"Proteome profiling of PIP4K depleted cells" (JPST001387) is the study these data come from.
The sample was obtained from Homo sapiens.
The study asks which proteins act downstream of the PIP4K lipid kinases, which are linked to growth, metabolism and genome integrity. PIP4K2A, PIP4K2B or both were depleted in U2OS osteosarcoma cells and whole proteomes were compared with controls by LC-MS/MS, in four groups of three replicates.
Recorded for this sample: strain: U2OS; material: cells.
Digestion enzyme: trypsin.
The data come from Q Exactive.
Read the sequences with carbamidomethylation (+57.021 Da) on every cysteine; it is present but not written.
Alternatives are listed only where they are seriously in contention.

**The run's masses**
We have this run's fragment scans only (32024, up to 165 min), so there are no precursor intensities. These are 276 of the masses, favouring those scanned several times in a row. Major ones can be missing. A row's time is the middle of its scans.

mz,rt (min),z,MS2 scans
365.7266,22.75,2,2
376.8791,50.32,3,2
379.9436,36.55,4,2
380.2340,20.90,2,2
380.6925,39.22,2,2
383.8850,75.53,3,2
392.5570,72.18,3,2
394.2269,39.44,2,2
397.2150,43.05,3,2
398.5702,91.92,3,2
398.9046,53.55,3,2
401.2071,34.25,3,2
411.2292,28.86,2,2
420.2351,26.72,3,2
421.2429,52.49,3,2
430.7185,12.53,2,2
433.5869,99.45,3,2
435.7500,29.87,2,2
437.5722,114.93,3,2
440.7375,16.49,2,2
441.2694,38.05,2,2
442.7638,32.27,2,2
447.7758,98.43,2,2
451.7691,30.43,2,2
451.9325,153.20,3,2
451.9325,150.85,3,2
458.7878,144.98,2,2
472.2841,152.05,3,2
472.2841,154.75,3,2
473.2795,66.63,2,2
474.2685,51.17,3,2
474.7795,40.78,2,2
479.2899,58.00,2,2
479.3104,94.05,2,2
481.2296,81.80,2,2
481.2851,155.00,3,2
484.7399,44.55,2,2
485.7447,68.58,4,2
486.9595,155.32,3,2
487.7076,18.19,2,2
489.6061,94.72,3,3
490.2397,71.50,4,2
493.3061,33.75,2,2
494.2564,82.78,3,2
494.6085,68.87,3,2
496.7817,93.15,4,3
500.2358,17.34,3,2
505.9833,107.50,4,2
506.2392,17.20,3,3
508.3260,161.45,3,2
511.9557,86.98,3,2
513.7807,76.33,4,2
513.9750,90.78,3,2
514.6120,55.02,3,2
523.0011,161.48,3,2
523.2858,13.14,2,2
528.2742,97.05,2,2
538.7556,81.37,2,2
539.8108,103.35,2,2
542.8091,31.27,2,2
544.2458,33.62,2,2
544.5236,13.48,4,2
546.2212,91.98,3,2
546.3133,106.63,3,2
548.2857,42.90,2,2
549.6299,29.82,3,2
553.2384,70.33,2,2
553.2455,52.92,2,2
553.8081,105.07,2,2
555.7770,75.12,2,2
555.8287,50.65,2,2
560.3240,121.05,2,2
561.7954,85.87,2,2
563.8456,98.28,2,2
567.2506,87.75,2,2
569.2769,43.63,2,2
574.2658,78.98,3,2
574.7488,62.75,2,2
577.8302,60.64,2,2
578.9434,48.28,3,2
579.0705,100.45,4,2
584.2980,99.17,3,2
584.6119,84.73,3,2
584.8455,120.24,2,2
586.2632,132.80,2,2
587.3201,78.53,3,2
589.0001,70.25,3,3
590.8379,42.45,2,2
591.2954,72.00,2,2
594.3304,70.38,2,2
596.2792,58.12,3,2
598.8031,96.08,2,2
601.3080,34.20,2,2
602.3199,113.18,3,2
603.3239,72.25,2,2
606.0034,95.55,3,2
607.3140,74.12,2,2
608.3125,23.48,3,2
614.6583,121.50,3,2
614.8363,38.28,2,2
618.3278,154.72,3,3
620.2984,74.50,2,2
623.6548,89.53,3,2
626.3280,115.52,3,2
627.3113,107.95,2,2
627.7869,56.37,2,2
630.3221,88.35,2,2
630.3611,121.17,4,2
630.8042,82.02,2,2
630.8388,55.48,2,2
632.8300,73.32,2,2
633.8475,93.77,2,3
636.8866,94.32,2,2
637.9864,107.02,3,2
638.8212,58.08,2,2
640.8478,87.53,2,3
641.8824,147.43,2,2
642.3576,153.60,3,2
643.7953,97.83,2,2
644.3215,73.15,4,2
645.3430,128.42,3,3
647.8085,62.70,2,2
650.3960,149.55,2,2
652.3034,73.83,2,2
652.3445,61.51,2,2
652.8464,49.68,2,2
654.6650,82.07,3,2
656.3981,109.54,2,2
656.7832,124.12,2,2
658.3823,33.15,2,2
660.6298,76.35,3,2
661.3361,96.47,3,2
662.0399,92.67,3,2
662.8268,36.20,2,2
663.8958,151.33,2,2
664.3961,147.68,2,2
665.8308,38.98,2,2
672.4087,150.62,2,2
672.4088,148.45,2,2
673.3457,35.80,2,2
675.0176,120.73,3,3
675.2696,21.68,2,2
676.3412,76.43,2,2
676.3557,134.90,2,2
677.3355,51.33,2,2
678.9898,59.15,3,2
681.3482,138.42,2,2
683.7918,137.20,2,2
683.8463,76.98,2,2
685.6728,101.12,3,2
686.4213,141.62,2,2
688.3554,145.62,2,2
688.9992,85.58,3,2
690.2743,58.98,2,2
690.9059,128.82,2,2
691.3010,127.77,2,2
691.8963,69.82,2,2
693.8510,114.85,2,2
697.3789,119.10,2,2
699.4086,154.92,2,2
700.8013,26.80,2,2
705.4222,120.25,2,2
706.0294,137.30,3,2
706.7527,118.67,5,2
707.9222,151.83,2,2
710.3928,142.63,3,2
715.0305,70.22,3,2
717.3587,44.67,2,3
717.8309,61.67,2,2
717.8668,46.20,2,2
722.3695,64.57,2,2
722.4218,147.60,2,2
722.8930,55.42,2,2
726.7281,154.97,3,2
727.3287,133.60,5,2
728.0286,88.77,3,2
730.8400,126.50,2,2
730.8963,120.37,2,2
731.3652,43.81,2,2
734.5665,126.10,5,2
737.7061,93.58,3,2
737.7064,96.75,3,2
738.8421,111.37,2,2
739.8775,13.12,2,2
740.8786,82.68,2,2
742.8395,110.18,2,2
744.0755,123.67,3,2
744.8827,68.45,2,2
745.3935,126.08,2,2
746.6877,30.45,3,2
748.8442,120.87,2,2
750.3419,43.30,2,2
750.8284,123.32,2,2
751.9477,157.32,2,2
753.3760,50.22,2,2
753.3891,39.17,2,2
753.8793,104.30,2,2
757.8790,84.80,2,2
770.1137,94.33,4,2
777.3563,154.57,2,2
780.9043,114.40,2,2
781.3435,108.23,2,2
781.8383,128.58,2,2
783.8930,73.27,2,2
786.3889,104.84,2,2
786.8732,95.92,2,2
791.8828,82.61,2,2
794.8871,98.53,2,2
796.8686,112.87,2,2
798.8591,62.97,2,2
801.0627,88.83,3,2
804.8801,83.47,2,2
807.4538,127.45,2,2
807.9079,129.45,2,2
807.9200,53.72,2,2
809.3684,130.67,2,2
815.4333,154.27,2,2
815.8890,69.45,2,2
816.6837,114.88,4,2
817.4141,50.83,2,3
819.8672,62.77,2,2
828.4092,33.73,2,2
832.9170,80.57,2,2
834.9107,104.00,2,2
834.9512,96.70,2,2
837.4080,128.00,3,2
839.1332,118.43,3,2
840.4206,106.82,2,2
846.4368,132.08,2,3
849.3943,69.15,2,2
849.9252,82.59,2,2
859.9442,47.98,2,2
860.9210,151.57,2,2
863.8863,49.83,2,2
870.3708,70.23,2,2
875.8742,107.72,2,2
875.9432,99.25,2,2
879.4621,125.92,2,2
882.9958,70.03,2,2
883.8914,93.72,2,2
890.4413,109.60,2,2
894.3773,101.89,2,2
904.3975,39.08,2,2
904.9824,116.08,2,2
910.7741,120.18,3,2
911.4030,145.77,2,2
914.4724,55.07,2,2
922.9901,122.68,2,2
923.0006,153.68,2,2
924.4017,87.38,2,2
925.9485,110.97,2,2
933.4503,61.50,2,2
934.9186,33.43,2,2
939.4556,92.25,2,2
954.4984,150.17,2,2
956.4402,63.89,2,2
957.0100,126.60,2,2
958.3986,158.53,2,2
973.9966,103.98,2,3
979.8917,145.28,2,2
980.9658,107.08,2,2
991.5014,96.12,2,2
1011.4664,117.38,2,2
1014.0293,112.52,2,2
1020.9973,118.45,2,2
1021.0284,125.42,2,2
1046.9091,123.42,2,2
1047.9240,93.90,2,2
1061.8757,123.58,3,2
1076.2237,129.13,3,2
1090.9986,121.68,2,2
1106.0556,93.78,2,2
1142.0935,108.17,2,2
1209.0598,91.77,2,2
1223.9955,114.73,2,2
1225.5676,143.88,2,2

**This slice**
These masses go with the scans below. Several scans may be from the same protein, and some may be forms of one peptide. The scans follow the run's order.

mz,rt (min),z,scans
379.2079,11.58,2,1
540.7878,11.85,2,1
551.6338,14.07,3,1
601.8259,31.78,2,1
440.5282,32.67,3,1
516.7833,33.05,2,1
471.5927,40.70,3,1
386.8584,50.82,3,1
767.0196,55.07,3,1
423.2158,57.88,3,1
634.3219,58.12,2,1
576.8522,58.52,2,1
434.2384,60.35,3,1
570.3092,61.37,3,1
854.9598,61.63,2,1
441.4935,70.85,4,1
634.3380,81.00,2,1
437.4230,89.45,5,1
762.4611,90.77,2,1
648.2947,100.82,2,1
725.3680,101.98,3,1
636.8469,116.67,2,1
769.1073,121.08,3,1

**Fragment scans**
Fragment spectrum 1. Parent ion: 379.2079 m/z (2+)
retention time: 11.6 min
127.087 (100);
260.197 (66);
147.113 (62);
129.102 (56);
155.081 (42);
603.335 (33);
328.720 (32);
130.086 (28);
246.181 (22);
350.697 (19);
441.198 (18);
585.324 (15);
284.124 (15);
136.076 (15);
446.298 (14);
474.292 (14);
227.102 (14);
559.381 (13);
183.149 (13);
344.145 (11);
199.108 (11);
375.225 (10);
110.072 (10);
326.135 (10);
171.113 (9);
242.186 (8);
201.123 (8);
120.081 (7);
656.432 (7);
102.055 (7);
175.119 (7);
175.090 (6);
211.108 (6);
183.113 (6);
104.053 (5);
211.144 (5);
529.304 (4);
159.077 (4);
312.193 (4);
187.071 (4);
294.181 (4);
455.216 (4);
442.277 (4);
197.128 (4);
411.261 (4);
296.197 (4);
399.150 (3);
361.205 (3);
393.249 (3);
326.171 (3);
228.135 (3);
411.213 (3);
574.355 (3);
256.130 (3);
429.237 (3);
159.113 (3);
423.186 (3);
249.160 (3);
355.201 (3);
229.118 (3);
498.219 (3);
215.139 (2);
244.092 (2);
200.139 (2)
First choice: GPEVDIK (0.50) / GPEVDLK (0.50)
The sequence fits with Ile and with Leu.
From: Neuroblast differentiation-associated protein AHNAK (AHNAK, Q09666)
Matched peaks (best match):
  147.113 y(1)
  260.197 y(2)
  375.225 y(3)
  474.292 y(4)
  603.335 y(5)
  350.697 y(6) 2+
  155.081 b(2)
  284.124 b(3)
  498.219 b(5)
  129.102 y(1)-H2O
  130.086 y(1)-NH3
  242.186 y(2)-H2O
  585.324 y(5)-H2O
  127.087 a(2)
  256.130 a(3)
  199.108 internal PE-CO
  201.123 internal EV-CO
  211.108 internal EV-H2O
  227.102 internal PE
  229.118 internal EV
  326.135 internal EVD-H2O
  326.171 internal PEV
  344.145 internal EVD
  441.198 internal PEVD
  102.055 immonium E

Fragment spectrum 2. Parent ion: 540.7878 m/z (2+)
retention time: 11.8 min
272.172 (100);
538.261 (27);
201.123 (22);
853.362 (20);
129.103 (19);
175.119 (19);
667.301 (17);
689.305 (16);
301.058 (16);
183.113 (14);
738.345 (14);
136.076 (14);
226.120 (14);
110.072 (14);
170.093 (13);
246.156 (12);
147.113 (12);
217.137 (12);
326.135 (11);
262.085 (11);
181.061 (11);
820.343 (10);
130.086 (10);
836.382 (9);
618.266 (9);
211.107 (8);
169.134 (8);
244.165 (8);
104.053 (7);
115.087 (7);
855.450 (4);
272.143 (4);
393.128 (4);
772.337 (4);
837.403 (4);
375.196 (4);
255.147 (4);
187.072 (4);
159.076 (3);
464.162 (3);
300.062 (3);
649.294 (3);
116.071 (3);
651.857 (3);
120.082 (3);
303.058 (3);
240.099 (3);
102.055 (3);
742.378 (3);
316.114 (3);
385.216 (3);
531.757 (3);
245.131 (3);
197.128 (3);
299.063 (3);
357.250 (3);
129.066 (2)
First choice: QPHNGFRPK (0.90)
From: SPATS2-like protein (SPATS2L, Q9NUQ6)
Matched peaks:
  147.113 y(1)
  244.165 y(2)
  855.450 y(7)
  226.120 b(2)
  837.403 b(7)
  129.103 y(1)-H2O
  130.086 y(1)-NH3
  110.072 immonium H
  120.082 immonium F
Probable co-eluting peptide: NM[Oxidation]MAACDPR, 2+, precursor 541.22. Ions: y(1) 175.119, b(2) 262.085, y(2) 272.172, b(3) 393.128, b(4) 464.162, y(5) 618.266, y(6) 689.305, y(7) 820.343

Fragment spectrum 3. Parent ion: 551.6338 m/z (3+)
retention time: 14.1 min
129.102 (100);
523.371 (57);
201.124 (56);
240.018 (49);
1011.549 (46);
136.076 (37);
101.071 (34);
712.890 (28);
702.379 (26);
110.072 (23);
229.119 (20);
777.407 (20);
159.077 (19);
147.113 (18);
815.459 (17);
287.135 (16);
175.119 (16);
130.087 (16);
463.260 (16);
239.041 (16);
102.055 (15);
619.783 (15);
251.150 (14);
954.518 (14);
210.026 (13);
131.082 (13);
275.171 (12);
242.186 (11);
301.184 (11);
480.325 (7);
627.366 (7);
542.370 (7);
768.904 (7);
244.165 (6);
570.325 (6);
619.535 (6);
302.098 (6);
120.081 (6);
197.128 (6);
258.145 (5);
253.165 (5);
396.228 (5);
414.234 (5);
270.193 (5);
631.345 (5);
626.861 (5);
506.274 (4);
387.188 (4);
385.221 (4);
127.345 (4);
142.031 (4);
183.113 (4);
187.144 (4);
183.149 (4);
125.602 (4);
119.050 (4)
First choice: VEGDLKGPEADIKGPK (0.99)
From: Neuroblast differentiation-associated protein AHNAK (AHNAK, Q09666)
Matched peaks:
  147.113 y(1)
  244.165 y(2)
  301.184 y(3)
  542.370 y(5)
  954.518 y(9)
  1011.549 y(10)
  506.274 y(10) 2+
  570.325 y(11) 2+
  626.861 y(12) 2+
  712.890 y(14) 2+
  777.407 y(15) 2+
  229.119 b(2)
  129.102 y(1)-H2O
  130.087 y(1)-NH3
  768.904 y(15)-NH3 2+
  201.124 a(2)
  258.145 a(3)
  302.098 internal EGD
  414.234 internal GDLK
  102.055 immonium E

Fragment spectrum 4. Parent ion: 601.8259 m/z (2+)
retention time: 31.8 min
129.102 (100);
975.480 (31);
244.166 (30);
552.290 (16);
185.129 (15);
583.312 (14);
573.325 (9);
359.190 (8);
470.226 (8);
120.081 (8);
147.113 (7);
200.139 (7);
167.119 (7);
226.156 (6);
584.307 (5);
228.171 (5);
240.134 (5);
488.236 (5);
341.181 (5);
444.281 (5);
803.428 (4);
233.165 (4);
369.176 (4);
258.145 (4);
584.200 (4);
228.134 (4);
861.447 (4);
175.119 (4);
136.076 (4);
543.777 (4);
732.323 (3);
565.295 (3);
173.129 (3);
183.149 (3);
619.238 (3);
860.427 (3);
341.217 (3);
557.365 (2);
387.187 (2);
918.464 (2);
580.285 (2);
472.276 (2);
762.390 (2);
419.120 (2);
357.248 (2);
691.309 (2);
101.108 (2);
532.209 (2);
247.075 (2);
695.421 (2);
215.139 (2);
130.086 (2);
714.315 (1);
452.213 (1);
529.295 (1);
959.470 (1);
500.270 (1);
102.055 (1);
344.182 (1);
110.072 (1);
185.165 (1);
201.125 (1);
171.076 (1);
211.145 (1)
First choice: VKGDMDISLPK (0.99)
From: Neuroblast differentiation-associated protein AHNAK (AHNAK, Q09666)
Matched peaks:
  147.113 y(1)
  244.166 y(2)
  357.248 y(3)
  444.281 y(4)
  557.365 y(5)
  803.428 y(7)
  918.464 y(8)
  975.480 y(9)
  488.236 y(9) 2+
  552.290 y(10) 2+
  228.171 b(2)
  959.470 b(9)
  129.102 y(1)-H2O
  130.086 y(1)-NH3
  226.156 y(2)-H2O
  543.777 y(10)-NH3 2+
  211.145 b(2)-NH3
  419.120 internal GDMD
  101.108 immonium K

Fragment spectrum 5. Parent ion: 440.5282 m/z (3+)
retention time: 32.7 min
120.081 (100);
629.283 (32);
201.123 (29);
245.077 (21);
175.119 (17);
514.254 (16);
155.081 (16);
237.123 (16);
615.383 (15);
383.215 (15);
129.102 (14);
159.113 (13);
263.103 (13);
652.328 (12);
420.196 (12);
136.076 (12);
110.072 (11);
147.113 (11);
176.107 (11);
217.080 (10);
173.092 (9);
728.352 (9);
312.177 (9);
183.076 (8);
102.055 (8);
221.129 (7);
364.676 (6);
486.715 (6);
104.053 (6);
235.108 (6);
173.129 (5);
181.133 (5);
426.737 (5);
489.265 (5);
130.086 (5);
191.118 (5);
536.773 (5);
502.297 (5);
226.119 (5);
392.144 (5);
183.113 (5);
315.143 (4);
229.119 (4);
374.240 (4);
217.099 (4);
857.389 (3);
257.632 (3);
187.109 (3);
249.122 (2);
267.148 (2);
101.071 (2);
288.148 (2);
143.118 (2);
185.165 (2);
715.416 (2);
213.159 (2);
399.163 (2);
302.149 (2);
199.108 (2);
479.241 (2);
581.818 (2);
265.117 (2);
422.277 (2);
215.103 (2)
First choice: EAFDEVDMAHR (0.99)
From: ADP-ribosylhydrolase ARH3 (ADPRS, Q9NX46)
Matched peaks:
  175.119 y(1)
  312.177 y(2)
  383.215 y(3)
  514.254 y(4)
  257.632 y(4) 2+
  629.283 y(5)
  315.143 y(5) 2+
  728.352 y(6)
  364.676 y(6) 2+
  857.389 y(7)
  486.715 y(8) 2+
  249.122 y(4)-NH3 2+
  420.196 y(7)-H2O 2+
  183.076 b(2)-H2O
  102.055 a(1)
  173.092 a(2)
  187.109 internal VD-CO
  201.123 internal EV-CO
  215.103 internal VD
  217.080 internal DE-CO
  229.119 internal EV
  235.108 internal FD-CO
  245.077 internal DE
  263.103 internal FD
  392.144 internal FDE
  104.053 immonium M
  110.072 immonium H
  120.081 immonium F

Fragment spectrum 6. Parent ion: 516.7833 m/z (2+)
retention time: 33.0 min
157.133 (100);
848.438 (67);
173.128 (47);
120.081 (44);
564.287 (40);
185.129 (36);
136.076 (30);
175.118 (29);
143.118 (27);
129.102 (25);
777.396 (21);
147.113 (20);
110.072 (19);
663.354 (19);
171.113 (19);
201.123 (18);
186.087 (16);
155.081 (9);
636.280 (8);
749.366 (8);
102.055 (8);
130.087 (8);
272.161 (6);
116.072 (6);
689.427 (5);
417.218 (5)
First choice: AIANVFQNR (0.99)
From: Protein furry homolog-like (FRYL, O94915)
Matched peaks:
  175.118 y(1)
  417.218 y(3)
  564.287 y(4)
  663.354 y(5)
  777.396 y(6)
  848.438 y(7)
  185.129 b(2)
  157.133 a(2)
  186.087 internal AN
  120.081 immonium F

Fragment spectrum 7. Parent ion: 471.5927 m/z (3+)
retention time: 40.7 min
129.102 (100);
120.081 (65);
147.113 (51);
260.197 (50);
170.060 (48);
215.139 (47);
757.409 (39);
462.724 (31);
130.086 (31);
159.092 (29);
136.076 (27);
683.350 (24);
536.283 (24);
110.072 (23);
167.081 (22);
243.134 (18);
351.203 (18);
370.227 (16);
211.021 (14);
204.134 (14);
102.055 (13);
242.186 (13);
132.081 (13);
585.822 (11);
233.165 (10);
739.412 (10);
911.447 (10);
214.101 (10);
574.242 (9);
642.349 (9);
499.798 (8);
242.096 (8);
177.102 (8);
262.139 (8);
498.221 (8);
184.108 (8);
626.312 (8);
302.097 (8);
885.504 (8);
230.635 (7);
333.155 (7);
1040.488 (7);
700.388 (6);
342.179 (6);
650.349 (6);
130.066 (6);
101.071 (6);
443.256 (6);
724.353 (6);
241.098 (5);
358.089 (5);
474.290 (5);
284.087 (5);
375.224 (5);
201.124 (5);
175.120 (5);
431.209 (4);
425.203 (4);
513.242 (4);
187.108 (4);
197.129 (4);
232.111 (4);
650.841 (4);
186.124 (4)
First choice: LEGDLKGPEVDIK (0.99)
From: Neuroblast differentiation-associated protein AHNAK (AHNAK, Q09666)
Matched peaks:
  147.113 y(1)
  260.197 y(2)
  375.224 y(3)
  474.290 y(4)
  700.388 y(6)
  757.409 y(7)
  885.504 y(8)
  443.256 y(8) 2+
  499.798 y(9) 2+
  585.822 y(11) 2+
  650.349 y(12) 2+
  243.134 b(2)
  129.102 y(1)-H2O
  130.086 y(1)-NH3
  242.186 y(2)-H2O
  215.139 a(2)
  284.087 internal EGD-H2O
  302.097 internal EGD
  102.055 immonium E

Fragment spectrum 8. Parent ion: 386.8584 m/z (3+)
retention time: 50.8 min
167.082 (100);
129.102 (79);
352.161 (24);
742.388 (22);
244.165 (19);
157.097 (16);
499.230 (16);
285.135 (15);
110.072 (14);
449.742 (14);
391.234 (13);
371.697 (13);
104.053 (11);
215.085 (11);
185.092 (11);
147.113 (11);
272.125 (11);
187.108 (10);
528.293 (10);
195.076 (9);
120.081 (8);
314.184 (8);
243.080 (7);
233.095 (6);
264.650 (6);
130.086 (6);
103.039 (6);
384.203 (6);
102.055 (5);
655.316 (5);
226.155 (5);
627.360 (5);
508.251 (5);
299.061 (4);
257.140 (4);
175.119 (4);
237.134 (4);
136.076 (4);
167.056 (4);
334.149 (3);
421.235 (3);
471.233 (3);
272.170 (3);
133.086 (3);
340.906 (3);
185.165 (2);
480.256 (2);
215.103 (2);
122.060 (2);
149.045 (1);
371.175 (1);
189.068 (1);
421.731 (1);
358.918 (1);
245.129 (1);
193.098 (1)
First choice: EMGVDVHFPK (0.99)
From: Neuroblast differentiation-associated protein AHNAK (AHNAK, Q09666)
Matched peaks:
  147.113 y(1)
  244.165 y(2)
  391.234 y(3)
  528.293 y(4)
  264.650 y(4) 2+
  627.360 y(5)
  314.184 y(5) 2+
  742.388 y(6)
  371.697 y(6) 2+
  421.235 y(7) 2+
  449.742 y(8) 2+
  129.102 y(1)-H2O
  130.086 y(1)-NH3
  226.155 y(2)-H2O
  243.080 b(2)-H2O
  102.055 a(1)
  233.095 a(2)
  272.125 internal GVD
  352.161 internal DVH
  384.203 internal VHF
  499.230 internal DVHF
  104.053 immonium M
  110.072 immonium H
  120.081 immonium F

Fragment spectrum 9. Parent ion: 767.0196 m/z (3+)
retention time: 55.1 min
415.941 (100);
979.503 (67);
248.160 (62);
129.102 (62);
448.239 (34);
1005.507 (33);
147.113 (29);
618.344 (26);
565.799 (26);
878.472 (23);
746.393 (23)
First choice: TKSDMMEENIDTSAQAVAETK (0.90)
From: High mobility group nucleosome-binding domain-containing protein 5 (HMGN5, P82970)
Matched peaks:
  147.113 y(1)
  248.160 y(2)
  448.239 y(4)
  618.344 y(6)
  746.393 y(7)
  1005.507 y(10)
  129.102 y(1)-H2O

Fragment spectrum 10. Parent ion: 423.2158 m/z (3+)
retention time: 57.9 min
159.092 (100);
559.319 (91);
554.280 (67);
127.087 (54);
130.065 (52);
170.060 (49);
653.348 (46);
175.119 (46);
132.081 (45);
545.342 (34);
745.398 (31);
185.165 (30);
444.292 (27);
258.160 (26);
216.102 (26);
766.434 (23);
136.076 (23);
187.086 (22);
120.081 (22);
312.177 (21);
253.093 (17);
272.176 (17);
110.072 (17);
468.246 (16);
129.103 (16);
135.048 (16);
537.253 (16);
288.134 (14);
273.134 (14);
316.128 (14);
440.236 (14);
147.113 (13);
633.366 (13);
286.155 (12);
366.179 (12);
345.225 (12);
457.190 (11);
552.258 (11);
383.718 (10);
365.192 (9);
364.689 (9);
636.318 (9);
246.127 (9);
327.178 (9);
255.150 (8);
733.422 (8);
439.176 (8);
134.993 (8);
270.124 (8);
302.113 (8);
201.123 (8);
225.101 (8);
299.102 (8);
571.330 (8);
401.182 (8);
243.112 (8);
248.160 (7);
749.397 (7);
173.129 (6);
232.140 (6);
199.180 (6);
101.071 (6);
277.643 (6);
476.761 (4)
First choice: WEWLVNQHR (0.99)
From: Splicing factor 3B subunit 5 (SF3B5, Q9BWJ5)
Matched peaks:
  175.119 y(1)
  312.177 y(2)
  440.236 y(3)
  554.280 y(4)
  277.643 y(4) 2+
  653.348 y(5)
  327.178 y(5) 2+
  766.434 y(6)
  383.718 y(6) 2+
  476.761 y(7) 2+
  316.128 b(2)
  537.253 y(4)-NH3
  636.318 y(5)-NH3
  749.397 y(6)-NH3
  468.246 y(7)-NH3 2+
  288.134 a(2)
  101.071 immonium Q
  110.072 immonium H
  159.092 immonium W

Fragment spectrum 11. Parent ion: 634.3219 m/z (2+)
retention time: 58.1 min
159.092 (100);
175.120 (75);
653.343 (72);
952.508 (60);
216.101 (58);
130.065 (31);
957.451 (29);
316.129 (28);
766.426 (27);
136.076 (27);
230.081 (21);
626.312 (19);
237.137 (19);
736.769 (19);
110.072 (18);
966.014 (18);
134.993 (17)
The same neutral mass as scan 10, at another charge and at about the same time. The peaks in common include that scan's b(2), y(1), y(5) and y(6).
First choice: WEWLVNQHR (0.99)
From: Splicing factor 3B subunit 5 (SF3B5, Q9BWJ5)
Matched peaks:
  175.120 y(1)
  653.343 y(5)
  766.426 y(6)
  952.508 y(7)
  316.129 b(2)
  110.072 immonium H
  159.092 immonium W

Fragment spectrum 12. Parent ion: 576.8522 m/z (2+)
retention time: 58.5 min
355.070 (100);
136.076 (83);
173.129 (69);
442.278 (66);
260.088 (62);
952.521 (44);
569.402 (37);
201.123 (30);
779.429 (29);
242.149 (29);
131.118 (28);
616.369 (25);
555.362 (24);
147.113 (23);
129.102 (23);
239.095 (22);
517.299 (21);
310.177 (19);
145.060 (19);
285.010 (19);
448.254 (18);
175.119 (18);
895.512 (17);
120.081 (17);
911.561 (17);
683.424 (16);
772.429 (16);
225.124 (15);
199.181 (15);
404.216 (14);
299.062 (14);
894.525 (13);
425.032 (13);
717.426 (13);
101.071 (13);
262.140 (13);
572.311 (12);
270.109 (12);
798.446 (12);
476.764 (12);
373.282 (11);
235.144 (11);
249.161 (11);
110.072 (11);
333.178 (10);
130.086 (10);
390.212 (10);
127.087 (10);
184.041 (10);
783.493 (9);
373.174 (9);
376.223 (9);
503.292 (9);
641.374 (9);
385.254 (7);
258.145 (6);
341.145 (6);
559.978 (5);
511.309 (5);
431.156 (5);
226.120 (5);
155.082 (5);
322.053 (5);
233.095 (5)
First choice: LQQVDPVLLK (0.90)
From: Ankyrin repeat domain-containing protein 17 (ANKRD17, O75179)
Matched peaks:
  147.113 y(1)
  373.282 y(3)
  569.402 y(5)
  783.493 y(7)
  911.561 y(8)
  242.149 b(2)
  129.102 y(1)-H2O
  130.086 y(1)-NH3
  894.525 y(8)-NH3
  511.309 y(9)-H2O 2+
  225.124 b(2)-NH3
  101.071 immonium Q
Probable co-eluting peptide: SGDLYVLAADK, 2+, precursor 576.30. Ions: b(2) 145.060, b(3) 260.088, y(2) 262.140, y(3) 333.178, b(4) 373.174, y(4) 404.216, y(5) 517.299, y(6) 616.369, y(7) 779.429

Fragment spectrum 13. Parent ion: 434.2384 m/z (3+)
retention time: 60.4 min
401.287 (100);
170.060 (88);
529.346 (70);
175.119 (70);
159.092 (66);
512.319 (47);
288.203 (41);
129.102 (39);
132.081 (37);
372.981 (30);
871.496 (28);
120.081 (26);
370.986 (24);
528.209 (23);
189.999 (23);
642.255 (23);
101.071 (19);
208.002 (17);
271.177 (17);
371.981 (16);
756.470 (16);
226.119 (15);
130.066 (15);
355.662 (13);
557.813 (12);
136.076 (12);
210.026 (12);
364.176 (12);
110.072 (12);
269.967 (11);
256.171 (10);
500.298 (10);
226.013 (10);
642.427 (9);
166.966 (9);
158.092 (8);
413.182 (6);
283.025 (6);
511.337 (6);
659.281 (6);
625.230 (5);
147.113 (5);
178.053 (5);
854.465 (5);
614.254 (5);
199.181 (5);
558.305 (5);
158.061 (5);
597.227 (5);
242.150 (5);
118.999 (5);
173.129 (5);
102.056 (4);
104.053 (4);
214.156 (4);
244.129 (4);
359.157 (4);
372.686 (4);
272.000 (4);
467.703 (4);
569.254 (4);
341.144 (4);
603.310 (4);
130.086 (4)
First choice: WDKDNLQILR (0.99)
From: N-alpha-acetyltransferase 15, NatA auxiliary subunit (NAA15, Q9BXJ9)
Matched peaks:
  175.119 y(1)
  288.203 y(2)
  401.287 y(3)
  529.346 y(4)
  642.427 y(5)
  756.470 y(6)
  871.496 y(7)
  500.298 y(8) 2+
  557.813 y(9) 2+
  659.281 b(5)
  158.092 y(1)-NH3
  271.177 y(2)-NH3
  511.337 y(4)-H2O
  512.319 y(4)-NH3
  854.465 y(7)-NH3
  413.182 b(3)-NH3
  528.209 b(4)-NH3
  642.255 b(5)-NH3
  214.156 internal LQ-CO
  242.150 internal LQ
  244.129 internal DK
  359.157 internal DKD
  101.071 immonium Q
  159.092 immonium W

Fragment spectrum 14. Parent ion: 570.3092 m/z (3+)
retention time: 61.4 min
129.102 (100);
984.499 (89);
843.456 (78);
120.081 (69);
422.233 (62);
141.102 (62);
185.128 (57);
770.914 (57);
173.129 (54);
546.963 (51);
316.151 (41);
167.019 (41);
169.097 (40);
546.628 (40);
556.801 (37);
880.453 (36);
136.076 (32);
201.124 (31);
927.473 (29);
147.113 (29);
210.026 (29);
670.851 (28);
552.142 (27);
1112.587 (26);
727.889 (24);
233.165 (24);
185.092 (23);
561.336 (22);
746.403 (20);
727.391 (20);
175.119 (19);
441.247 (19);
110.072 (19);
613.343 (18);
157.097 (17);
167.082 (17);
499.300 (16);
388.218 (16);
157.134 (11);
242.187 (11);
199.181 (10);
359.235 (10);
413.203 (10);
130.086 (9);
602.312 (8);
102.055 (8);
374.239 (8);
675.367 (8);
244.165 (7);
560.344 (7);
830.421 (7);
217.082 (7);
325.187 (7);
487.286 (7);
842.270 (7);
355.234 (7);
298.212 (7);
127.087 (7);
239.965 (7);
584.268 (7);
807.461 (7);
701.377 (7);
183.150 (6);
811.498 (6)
First choice: APSLDIKGPEVDVSGPK (0.99)
From: Neuroblast differentiation-associated protein AHNAK (AHNAK, Q09666)
Matched peaks:
  147.113 y(1)
  244.165 y(2)
  388.218 y(4)
  487.286 y(5)
  602.312 y(6)
  701.377 y(7)
  830.421 y(8)
  927.473 y(9)
  984.499 y(10)
  1112.587 y(11)
  556.801 y(11) 2+
  613.343 y(12) 2+
  670.851 y(13) 2+
  727.391 y(14) 2+
  770.914 y(15) 2+
  546.628 y(16) 3+
  169.097 b(2)
  129.102 y(1)-H2O
  130.086 y(1)-NH3
  141.102 a(2)
  316.151 internal SLD
  413.203 internal PSLD
  102.055 immonium E
  546.963 y(16) 3+ 13C
  727.889 y(14) 2+ 13C

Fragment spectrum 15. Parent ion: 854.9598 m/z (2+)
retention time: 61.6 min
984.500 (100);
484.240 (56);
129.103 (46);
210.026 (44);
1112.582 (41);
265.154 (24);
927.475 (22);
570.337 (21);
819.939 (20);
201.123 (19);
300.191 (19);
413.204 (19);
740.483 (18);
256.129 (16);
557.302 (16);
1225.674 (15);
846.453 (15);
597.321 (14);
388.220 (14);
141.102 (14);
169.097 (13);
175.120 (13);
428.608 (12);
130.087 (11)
Same neutral mass as scan 14, in a different charge state and at about the same time. Recurring here: scan 14's b(2), y(4), y(9), y(10) and y(11).
First choice: APSLDIKGPEVDVSGPK (0.90)
From: Neuroblast differentiation-associated protein AHNAK (AHNAK, Q09666)
Matched peaks:
  388.220 y(4)
  927.475 y(9)
  984.500 y(10)
  1112.582 y(11)
  1225.674 y(12)
  169.097 b(2)
  256.129 b(3)
  484.240 b(5)
  597.321 b(6)
  129.103 y(1)-H2O
  130.087 y(1)-NH3
  141.102 a(2)
  846.453 p-NH3 2+
  201.123 internal SL
  413.204 internal PSLD

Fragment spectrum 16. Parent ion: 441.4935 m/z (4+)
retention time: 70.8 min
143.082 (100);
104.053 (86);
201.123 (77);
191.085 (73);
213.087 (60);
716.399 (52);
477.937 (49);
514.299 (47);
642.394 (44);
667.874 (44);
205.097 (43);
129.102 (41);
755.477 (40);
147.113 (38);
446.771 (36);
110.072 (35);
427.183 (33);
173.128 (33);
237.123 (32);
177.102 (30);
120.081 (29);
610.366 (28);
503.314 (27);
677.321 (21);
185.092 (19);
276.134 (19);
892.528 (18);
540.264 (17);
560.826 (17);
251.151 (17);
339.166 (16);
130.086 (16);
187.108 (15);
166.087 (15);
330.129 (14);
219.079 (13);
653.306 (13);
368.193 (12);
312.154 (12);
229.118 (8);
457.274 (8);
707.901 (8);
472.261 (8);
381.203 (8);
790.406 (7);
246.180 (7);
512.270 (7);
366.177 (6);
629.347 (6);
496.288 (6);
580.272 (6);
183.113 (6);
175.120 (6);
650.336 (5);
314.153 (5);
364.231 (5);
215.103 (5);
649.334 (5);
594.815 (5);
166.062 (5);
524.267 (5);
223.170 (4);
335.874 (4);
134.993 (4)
First choice: ISMPDVDLHLKGPNVK (0.99)
From: Neuroblast differentiation-associated protein AHNAK (AHNAK, Q09666)
Matched peaks:
  147.113 y(1)
  246.180 y(2)
  457.274 y(4)
  514.299 y(5)
  642.394 y(6)
  755.477 y(7)
  892.528 y(8)
  446.771 y(8) 2+
  503.314 y(9) 2+
  335.874 y(9) 3+
  560.826 y(10) 2+
  610.366 y(11) 2+
  667.874 y(12) 2+
  716.399 y(13) 2+
  477.937 y(13) 3+
  201.123 b(2)
  129.102 y(1)-H2O
  130.086 y(1)-NH3
  183.113 b(2)-H2O
  314.153 b(3)-H2O
  173.128 a(2)
  185.092 internal PD-CO
  187.108 internal DV-CO
  191.085 internal SM-CO
  213.087 internal PD
  215.103 internal DV
  219.079 internal SM
  229.118 internal DL
  251.151 internal LH
  312.154 internal PDV
  330.129 internal DVD
  364.231 internal LHL
  366.177 internal DLH
  368.193 internal GPNV
  427.183 internal PDVD
  540.264 internal PDVDL
  677.321 internal PDVDLH
  104.053 immonium M
  110.072 immonium H

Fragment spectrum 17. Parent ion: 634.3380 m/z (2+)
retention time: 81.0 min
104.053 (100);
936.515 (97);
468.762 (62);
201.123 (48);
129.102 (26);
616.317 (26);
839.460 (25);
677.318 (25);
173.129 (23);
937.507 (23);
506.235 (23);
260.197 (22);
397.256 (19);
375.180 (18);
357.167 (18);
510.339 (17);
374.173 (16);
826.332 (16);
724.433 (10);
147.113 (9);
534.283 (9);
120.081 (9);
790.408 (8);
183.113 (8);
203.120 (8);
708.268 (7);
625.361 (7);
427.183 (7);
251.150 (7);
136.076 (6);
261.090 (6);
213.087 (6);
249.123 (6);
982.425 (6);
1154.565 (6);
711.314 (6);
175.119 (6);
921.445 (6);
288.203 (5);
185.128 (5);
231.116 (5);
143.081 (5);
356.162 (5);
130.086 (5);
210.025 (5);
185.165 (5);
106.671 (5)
Relative to scan 16, the neutral mass is about 495.28 Da lighter. Recurring here: scan 16's b(2) and y(1). Shifted by that mass, divided by the ion's charge: that scan's y(7) to 260.197 (y(2) here), y(13) 2+ to 468.762 (y(8) 2+ here).
First choice: ISMPDVDLHLK (0.99)
From: Neuroblast differentiation-associated protein AHNAK (AHNAK, Q09666)
Matched peaks:
  147.113 y(1)
  260.197 y(2)
  397.256 y(3)
  510.339 y(4)
  625.361 y(5)
  724.433 y(6)
  839.460 y(7)
  936.515 y(8)
  468.762 y(8) 2+
  534.283 y(9) 2+
  201.123 b(2)
  129.102 y(1)-H2O
  130.086 y(1)-NH3
  183.113 b(2)-H2O
  173.129 a(2)
  213.087 internal PD
  251.150 internal LH
  427.183 internal PDVD
  104.053 immonium M

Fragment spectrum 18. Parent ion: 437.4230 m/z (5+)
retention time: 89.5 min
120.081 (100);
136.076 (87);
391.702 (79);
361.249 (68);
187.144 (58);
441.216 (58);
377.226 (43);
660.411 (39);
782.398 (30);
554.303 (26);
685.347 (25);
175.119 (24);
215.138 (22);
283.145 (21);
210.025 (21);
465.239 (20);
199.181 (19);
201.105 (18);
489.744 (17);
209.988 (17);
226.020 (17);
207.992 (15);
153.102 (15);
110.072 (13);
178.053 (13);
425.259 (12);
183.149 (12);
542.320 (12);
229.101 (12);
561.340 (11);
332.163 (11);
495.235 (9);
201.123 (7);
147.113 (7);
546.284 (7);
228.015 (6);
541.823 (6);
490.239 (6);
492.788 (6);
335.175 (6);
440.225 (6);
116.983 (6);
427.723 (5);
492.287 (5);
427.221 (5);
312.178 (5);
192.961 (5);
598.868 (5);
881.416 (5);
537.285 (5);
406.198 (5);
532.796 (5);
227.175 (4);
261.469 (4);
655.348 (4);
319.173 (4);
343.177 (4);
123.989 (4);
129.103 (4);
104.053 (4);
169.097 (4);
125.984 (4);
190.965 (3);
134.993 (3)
First choice: NKDHPAFAPLYFPMELHR (0.99)
From: Heme oxygenase 2 (HMOX2, P30519)
Matched peaks:
  175.119 y(1)
  312.178 y(2)
  425.259 y(3)
  554.303 y(4)
  685.347 y(5)
  343.177 y(5) 2+
  782.398 y(6)
  391.702 y(6) 2+
  261.469 y(6) 3+
  465.239 y(7) 2+
  495.235 b(4)
  332.163 b(6) 2+
  881.416 b(8)
  441.216 b(8) 2+
  489.744 b(9) 2+
  546.284 b(10) 2+
  537.285 y(4)-NH3
  169.097 internal PA
  201.105 internal PM-CO
  229.101 internal PM
  104.053 immonium M
  110.072 immonium H
  120.081 immonium F
  136.076 immonium Y

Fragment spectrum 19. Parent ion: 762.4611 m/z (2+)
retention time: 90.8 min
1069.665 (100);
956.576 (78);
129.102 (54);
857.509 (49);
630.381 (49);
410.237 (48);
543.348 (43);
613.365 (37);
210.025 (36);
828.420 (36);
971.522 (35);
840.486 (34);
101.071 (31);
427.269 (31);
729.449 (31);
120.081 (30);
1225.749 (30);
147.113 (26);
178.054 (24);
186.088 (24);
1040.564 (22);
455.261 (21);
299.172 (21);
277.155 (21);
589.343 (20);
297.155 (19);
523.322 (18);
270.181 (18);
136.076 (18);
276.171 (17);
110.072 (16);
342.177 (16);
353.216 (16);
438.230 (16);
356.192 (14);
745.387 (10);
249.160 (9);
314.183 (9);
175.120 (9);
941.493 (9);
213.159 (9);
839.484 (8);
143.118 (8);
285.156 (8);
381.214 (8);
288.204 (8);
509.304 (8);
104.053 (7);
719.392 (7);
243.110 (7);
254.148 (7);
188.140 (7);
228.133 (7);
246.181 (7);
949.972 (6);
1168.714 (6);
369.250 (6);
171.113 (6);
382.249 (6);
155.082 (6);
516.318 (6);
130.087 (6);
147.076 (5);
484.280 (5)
First choice: LGQGVLVQVSPSLVK (0.99)
From: Exosome complex component RRP4 (EXOSC2, Q13868)
Matched peaks:
  147.113 y(1)
  246.181 y(2)
  543.348 y(5)
  630.381 y(6)
  729.449 y(7)
  857.509 y(8)
  956.576 y(9)
  1069.665 y(10)
  1225.749 y(12)
  171.113 b(2)
  299.172 b(3)
  356.192 b(4)
  455.261 b(5)
  129.102 y(1)-H2O
  130.087 y(1)-NH3
  840.486 y(8)-NH3
  438.230 b(5)-NH3
  143.118 a(2)
  427.269 a(5)
  186.088 internal GQ
  213.159 internal VL
  228.133 internal VQ
  243.110 internal GQG
  270.181 internal GVL
  285.156 internal QGV
  342.177 internal GQGV
  369.250 internal GVLV
  101.071 immonium Q

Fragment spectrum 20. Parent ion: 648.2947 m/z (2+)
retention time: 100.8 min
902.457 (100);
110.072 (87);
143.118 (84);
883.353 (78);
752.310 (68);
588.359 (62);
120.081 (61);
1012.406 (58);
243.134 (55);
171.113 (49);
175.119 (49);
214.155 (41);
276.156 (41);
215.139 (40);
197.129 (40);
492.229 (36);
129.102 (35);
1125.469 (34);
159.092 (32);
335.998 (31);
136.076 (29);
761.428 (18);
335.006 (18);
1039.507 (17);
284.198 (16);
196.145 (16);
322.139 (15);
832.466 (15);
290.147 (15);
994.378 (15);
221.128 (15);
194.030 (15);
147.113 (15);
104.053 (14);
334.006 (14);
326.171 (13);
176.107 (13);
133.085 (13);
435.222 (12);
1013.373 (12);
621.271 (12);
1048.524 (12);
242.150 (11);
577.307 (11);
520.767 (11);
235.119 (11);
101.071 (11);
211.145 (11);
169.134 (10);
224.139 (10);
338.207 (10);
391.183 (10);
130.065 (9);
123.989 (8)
First choice: GLLEMMETDEK (0.99)
From: Liprin-beta-1 (PPFIBP1, Q86W92)
Matched peaks:
  147.113 y(1)
  276.156 y(2)
  391.183 y(3)
  492.229 y(4)
  621.271 y(5)
  752.310 y(6)
  883.353 y(7)
  1012.406 y(8)
  1125.469 y(9)
  171.113 b(2)
  284.198 b(3)
  129.102 y(1)-H2O
  994.378 y(8)-H2O
  143.118 a(2)
  104.053 immonium M

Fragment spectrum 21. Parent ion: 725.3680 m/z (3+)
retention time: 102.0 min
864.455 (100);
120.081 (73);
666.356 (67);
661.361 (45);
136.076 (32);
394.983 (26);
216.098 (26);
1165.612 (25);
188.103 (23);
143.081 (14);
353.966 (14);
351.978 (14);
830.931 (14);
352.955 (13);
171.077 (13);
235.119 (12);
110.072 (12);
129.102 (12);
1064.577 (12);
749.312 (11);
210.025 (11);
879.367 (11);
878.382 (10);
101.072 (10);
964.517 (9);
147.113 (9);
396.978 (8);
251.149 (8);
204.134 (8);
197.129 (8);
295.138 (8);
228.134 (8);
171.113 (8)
First choice: NTNGSQFFITTVPTPHLDGK (0.90)
From: Peptidyl-prolyl cis-trans isomerase D (PPID, Q08752)
Matched peaks:
  147.113 y(1)
  204.134 y(2)
  666.356 y(6)
  864.455 y(8)
  1064.577 y(10)
  1165.612 y(11)
  216.098 b(2)
  749.312 b(7)
  129.102 y(1)-H2O
  878.382 b(8)-H2O
  879.367 b(8)-NH3
  188.103 a(2)
  197.129 internal VP
  235.119 internal PH
  251.149 internal HL
  101.072 immonium Q
  110.072 immonium H
  120.081 immonium F

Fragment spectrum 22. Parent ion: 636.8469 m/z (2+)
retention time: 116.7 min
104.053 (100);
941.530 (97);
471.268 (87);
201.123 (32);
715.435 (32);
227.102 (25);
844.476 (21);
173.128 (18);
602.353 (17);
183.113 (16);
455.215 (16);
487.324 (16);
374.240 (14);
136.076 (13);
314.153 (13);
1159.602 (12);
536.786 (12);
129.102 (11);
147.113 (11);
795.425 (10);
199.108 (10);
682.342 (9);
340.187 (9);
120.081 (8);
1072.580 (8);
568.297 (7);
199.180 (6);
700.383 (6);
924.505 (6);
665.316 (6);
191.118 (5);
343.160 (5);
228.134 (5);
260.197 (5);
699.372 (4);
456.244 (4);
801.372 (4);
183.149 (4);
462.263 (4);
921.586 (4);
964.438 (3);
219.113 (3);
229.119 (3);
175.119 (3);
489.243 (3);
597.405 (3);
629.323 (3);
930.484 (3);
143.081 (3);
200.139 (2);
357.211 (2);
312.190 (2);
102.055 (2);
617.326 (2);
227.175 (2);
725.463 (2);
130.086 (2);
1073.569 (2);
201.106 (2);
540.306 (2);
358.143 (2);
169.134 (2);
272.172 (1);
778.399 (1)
First choice: ISMPEIDLNLK (0.99)
From: Neuroblast differentiation-associated protein AHNAK (AHNAK, Q09666)
Matched peaks:
  147.113 y(1)
  260.197 y(2)
  374.240 y(3)
  487.324 y(4)
  602.353 y(5)
  715.435 y(6)
  844.476 y(7)
  941.530 y(8)
  471.268 y(8) 2+
  1072.580 y(9)
  536.786 y(9) 2+
  1159.602 y(10)
  201.123 b(2)
  129.102 y(1)-H2O
  130.086 y(1)-NH3
  357.211 y(3)-NH3
  924.505 y(8)-NH3
  462.263 y(8)-H2O 2+
  183.113 b(2)-H2O
  314.153 b(3)-H2O
  173.128 a(2)
  199.108 internal PE-CO
  200.139 internal LN-CO
  227.102 internal PE
  228.134 internal LN
  229.119 internal ID
  340.187 internal PEI
  343.160 internal DLN
  358.143 internal MPE
  455.215 internal PEID
  456.244 internal IDLN
  568.297 internal PEIDL
  682.342 internal PEIDLN
  102.055 immonium E
  104.053 immonium M

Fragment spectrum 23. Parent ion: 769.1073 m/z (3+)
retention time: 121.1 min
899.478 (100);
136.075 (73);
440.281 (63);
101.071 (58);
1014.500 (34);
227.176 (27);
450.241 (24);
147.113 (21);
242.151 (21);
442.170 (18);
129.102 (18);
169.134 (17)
First choice: unassigned

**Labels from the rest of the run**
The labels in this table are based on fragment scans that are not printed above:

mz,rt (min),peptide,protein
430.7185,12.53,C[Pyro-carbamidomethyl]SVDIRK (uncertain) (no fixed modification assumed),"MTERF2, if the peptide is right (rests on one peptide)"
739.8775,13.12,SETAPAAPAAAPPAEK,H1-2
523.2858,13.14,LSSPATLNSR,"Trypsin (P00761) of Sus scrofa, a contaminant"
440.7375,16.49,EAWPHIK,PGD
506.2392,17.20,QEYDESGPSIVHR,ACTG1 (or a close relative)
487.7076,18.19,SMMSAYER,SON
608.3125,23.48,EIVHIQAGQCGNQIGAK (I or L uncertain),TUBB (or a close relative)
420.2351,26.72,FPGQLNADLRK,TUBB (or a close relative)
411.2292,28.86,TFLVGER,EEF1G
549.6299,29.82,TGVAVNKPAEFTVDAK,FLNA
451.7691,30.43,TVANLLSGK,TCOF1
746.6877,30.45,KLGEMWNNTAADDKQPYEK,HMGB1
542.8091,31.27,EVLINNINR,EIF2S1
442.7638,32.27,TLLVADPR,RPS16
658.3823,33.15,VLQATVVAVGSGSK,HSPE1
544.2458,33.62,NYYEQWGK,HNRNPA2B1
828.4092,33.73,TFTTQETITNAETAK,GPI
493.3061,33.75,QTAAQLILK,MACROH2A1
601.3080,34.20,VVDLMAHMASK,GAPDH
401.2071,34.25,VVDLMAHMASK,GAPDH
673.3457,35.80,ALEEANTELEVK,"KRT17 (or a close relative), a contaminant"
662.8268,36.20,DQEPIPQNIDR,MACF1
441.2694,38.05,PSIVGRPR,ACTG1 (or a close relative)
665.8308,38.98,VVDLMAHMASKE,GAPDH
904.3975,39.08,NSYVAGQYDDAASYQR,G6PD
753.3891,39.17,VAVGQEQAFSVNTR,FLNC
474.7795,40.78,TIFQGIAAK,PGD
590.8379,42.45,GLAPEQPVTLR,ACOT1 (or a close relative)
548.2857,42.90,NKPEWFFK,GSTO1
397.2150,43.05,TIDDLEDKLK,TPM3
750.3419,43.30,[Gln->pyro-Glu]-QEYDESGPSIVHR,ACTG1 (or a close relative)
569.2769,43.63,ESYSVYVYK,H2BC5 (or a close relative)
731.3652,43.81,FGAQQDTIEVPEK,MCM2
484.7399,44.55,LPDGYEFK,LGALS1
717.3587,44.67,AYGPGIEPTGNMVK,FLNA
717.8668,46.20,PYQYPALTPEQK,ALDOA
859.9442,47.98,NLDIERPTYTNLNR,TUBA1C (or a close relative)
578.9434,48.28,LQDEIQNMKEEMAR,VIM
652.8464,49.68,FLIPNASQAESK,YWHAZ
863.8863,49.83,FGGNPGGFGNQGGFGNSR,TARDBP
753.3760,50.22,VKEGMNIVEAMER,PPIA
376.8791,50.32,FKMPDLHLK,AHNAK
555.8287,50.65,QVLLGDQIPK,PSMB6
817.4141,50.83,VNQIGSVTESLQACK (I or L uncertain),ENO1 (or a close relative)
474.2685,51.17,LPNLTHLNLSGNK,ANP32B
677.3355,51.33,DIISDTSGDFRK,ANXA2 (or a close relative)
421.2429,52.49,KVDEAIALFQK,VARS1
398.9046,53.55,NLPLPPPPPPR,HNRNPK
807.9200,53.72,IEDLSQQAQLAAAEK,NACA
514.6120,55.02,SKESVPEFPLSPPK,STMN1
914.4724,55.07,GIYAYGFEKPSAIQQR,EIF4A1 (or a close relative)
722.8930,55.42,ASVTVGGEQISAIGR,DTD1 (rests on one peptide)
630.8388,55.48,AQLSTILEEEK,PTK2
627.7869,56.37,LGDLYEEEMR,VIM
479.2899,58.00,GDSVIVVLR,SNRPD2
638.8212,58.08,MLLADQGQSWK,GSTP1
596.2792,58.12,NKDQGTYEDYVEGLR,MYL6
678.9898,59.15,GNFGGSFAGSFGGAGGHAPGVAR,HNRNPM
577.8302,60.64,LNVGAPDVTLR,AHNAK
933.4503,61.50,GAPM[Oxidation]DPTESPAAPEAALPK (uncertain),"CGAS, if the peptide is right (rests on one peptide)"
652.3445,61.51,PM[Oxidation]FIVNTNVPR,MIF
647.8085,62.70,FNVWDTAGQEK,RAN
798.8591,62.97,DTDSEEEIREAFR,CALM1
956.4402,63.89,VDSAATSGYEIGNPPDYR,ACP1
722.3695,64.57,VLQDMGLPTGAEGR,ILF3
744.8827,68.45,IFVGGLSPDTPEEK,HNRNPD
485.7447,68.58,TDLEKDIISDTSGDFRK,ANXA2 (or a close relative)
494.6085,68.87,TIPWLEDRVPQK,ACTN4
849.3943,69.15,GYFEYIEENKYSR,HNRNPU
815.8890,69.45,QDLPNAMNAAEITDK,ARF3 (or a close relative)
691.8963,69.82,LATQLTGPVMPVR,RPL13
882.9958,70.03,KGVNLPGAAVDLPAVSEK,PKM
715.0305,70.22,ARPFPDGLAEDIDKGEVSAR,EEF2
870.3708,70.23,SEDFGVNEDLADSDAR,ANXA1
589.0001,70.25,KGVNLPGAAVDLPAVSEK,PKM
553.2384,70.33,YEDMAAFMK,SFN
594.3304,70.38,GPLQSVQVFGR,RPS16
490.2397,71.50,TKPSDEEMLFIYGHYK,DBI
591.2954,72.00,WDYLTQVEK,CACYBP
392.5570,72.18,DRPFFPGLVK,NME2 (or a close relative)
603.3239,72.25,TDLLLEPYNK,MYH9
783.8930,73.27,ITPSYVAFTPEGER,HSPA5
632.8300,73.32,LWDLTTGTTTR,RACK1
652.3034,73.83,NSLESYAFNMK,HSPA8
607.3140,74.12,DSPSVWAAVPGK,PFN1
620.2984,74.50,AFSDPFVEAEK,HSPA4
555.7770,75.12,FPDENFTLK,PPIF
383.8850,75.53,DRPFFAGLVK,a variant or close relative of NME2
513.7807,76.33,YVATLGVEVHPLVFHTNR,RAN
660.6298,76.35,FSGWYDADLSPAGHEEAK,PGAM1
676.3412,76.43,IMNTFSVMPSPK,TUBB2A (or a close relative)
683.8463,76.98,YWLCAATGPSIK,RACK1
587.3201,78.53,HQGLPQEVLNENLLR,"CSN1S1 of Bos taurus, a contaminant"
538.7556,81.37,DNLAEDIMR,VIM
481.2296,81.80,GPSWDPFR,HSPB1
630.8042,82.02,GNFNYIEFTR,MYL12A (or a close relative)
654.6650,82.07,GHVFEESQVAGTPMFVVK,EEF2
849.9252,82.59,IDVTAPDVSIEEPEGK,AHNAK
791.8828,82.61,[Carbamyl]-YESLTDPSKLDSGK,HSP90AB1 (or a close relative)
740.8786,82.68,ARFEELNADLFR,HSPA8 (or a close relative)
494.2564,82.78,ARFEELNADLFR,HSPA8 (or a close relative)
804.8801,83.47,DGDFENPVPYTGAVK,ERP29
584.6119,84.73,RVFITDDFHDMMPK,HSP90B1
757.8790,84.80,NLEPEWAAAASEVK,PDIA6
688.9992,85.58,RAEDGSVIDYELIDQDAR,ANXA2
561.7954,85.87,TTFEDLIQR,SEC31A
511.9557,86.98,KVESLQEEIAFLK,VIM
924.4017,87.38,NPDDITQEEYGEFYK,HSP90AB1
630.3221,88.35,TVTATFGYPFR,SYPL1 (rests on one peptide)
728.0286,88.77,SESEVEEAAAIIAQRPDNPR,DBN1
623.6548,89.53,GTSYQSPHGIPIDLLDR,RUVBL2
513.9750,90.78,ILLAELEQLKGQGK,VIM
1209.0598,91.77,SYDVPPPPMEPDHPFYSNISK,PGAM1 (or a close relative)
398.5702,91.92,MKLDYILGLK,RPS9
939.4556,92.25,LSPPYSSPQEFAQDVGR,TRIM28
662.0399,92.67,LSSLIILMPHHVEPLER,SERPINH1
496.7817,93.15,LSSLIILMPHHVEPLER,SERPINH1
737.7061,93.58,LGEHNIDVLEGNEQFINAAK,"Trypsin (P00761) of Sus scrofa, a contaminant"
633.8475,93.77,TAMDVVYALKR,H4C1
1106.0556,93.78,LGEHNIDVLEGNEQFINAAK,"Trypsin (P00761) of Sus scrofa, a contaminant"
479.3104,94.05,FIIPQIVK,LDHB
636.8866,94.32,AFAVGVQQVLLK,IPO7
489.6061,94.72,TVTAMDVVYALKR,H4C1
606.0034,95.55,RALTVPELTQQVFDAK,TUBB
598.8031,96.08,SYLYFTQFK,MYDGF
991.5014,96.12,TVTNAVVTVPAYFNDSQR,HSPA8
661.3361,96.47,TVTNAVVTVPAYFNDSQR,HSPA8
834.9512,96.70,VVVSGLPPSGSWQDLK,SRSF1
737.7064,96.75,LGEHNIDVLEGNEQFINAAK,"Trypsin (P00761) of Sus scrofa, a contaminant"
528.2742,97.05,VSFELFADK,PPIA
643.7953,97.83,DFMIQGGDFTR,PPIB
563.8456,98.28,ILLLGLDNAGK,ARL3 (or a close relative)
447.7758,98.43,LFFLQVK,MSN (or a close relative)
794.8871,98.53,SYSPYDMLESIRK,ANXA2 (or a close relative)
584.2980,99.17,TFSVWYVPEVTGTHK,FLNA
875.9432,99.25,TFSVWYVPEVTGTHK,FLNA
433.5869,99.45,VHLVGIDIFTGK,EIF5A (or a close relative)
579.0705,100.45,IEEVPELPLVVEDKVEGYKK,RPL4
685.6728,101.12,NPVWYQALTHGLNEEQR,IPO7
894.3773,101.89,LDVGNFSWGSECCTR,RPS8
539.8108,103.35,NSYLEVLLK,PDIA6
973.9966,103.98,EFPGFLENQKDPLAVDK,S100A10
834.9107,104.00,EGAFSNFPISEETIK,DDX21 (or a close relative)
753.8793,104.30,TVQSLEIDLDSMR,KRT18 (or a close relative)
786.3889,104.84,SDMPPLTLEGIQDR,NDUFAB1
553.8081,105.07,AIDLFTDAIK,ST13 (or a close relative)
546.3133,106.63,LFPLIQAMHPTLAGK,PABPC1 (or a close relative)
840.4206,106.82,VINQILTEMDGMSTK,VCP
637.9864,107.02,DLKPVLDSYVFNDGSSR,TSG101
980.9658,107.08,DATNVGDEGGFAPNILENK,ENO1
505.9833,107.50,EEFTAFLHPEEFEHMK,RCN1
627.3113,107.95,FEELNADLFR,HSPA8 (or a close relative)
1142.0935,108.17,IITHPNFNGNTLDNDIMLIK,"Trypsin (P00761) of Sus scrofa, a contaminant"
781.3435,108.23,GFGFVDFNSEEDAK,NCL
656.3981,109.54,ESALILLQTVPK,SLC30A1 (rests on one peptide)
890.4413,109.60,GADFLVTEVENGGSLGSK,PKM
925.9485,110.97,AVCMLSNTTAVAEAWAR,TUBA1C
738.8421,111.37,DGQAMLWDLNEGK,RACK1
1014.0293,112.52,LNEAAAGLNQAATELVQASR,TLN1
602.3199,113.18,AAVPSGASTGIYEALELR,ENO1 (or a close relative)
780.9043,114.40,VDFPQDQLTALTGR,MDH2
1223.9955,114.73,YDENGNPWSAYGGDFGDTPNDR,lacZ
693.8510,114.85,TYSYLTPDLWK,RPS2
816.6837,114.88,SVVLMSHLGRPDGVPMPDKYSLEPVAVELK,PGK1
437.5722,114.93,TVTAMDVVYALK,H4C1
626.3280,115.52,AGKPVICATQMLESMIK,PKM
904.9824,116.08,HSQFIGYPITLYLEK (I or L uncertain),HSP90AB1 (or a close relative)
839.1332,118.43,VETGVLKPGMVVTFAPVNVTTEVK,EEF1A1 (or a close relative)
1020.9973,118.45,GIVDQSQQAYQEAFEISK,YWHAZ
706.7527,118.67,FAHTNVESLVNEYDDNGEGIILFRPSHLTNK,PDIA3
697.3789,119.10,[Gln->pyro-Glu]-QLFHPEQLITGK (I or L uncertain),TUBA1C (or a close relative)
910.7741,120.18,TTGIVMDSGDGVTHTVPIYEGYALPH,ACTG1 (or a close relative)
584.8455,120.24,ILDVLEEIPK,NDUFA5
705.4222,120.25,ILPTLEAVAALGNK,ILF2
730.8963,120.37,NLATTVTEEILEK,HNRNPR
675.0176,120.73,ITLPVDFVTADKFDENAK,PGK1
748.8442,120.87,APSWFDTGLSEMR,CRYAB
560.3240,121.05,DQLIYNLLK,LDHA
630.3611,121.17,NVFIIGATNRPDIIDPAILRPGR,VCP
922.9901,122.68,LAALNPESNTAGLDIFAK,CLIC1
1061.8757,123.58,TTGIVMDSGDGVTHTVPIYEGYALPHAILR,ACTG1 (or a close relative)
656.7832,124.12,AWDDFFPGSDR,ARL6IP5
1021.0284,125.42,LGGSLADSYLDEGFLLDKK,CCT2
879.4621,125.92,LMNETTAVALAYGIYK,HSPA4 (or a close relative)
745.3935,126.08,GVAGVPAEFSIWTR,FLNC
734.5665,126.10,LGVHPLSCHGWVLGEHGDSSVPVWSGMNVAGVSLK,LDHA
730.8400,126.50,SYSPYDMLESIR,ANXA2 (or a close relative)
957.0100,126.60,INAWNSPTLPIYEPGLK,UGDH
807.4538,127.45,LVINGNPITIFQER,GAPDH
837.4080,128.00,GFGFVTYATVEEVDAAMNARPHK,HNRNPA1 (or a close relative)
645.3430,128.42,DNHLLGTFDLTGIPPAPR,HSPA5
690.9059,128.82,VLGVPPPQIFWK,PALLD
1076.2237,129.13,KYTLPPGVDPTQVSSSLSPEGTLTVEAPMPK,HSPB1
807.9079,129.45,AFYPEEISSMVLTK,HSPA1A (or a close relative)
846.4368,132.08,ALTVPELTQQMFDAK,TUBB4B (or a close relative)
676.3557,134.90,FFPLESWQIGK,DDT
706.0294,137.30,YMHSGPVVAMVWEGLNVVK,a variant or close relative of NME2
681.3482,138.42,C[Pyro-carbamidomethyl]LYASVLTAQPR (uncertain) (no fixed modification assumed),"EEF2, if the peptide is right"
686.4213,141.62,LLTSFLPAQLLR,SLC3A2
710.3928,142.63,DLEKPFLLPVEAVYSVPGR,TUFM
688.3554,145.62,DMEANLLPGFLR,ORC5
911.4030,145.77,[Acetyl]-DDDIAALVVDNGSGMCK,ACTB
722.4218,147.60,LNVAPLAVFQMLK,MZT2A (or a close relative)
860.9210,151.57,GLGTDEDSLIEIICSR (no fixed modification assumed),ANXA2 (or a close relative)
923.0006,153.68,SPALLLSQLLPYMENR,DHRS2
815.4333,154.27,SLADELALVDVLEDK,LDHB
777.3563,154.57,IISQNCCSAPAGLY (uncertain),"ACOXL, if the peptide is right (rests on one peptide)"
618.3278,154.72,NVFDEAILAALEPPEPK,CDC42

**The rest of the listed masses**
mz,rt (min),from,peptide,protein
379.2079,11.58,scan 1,GPEVDIK (I or L uncertain),AHNAK
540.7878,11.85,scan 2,QPHNGFRPK,SPATS2L
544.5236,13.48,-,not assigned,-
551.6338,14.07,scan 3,VEGDLKGPEADIKGPK,AHNAK
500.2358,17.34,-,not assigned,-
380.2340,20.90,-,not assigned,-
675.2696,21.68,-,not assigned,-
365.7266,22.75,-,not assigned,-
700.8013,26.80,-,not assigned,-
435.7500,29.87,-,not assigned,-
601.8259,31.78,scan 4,VKGDMDISLPK,AHNAK
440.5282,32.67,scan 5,EAFDEVDMAHR,ADPRS
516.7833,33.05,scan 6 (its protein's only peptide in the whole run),AIANVFQNR,FRYL (rests on one peptide)
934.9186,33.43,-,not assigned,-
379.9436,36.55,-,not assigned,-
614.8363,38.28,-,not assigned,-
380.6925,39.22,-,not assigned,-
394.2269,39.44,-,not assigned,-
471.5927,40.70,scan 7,LEGDLKGPEVDIK,AHNAK
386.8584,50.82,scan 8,EMGVDVHFPK,AHNAK
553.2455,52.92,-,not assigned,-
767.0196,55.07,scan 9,TKSDMMEENIDTSAQAVAETK,HMGN5
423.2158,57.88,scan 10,WEWLVNQHR,SF3B5
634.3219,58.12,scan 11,WEWLVNQHR,SF3B5
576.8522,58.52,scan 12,LQQVDPVLLK,ANKRD17
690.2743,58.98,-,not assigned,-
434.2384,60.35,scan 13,WDKDNLQILR,NAA15
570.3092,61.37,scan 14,APSLDIKGPEVDVSGPK,AHNAK
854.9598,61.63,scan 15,APSLDIKGPEVDVSGPK,AHNAK
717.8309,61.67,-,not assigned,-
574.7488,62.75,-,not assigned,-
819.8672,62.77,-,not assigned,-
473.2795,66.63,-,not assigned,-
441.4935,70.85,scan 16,ISMPDVDLHLKGPNVK,AHNAK
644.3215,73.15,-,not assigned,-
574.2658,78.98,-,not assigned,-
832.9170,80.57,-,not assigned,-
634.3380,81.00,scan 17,ISMPDVDLHLK,AHNAK
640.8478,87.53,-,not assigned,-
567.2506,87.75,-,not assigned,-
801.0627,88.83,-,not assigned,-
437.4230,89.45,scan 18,NKDHPAFAPLYFPMELHR,HMOX2
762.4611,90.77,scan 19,LGQGVLVQVSPSLVK,EXOSC2
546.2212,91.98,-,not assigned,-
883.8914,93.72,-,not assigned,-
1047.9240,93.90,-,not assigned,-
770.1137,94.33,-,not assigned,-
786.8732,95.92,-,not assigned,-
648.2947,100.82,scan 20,GLLEMMETDEK,PPFIBP1
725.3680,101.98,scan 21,NTNGSQFFITTVPTPHLDGK,PPID
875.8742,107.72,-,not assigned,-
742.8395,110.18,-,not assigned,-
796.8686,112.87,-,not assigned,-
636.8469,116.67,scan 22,ISMPEIDLNLK,AHNAK
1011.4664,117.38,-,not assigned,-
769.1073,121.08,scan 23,not assigned,-
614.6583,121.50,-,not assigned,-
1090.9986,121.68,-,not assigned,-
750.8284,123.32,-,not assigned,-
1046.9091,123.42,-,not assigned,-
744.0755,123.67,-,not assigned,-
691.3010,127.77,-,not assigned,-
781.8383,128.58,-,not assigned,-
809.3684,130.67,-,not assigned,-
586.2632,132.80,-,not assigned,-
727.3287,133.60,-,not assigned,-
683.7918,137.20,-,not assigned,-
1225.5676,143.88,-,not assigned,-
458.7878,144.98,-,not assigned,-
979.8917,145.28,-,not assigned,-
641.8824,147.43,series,"likely an ethoxylated polymer, one of a series 44.026 Da apart in neutral mass",-
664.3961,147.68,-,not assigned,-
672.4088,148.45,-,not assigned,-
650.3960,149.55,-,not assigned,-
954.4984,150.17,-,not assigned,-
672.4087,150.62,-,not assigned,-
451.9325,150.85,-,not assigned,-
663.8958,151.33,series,"likely an ethoxylated polymer, one of a series 44.026 Da apart in neutral mass",-
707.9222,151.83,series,"likely an ethoxylated polymer, one of a series 44.026 Da apart in neutral mass",-
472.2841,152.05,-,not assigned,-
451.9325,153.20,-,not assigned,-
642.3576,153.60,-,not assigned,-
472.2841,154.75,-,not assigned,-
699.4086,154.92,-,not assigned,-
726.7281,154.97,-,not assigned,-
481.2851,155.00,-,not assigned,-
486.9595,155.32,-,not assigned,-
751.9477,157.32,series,"likely an ethoxylated polymer, one of a series 44.026 Da apart in neutral mass",-
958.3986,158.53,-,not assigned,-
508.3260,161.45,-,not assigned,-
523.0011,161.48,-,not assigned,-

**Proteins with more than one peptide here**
- Scans 1, 3, 4, 7, 8, 14, 15, 16, 17 and 22: 9 peptides of Neuroblast differentiation-associated protein AHNAK (AHNAK, Q09666). These scans cover residues 818-833, 2610-2616, 3293-3303, 3324-3340, 3568-3580, 4607-4617, 4746-4761 and 5677-5686 of its 5890 residues.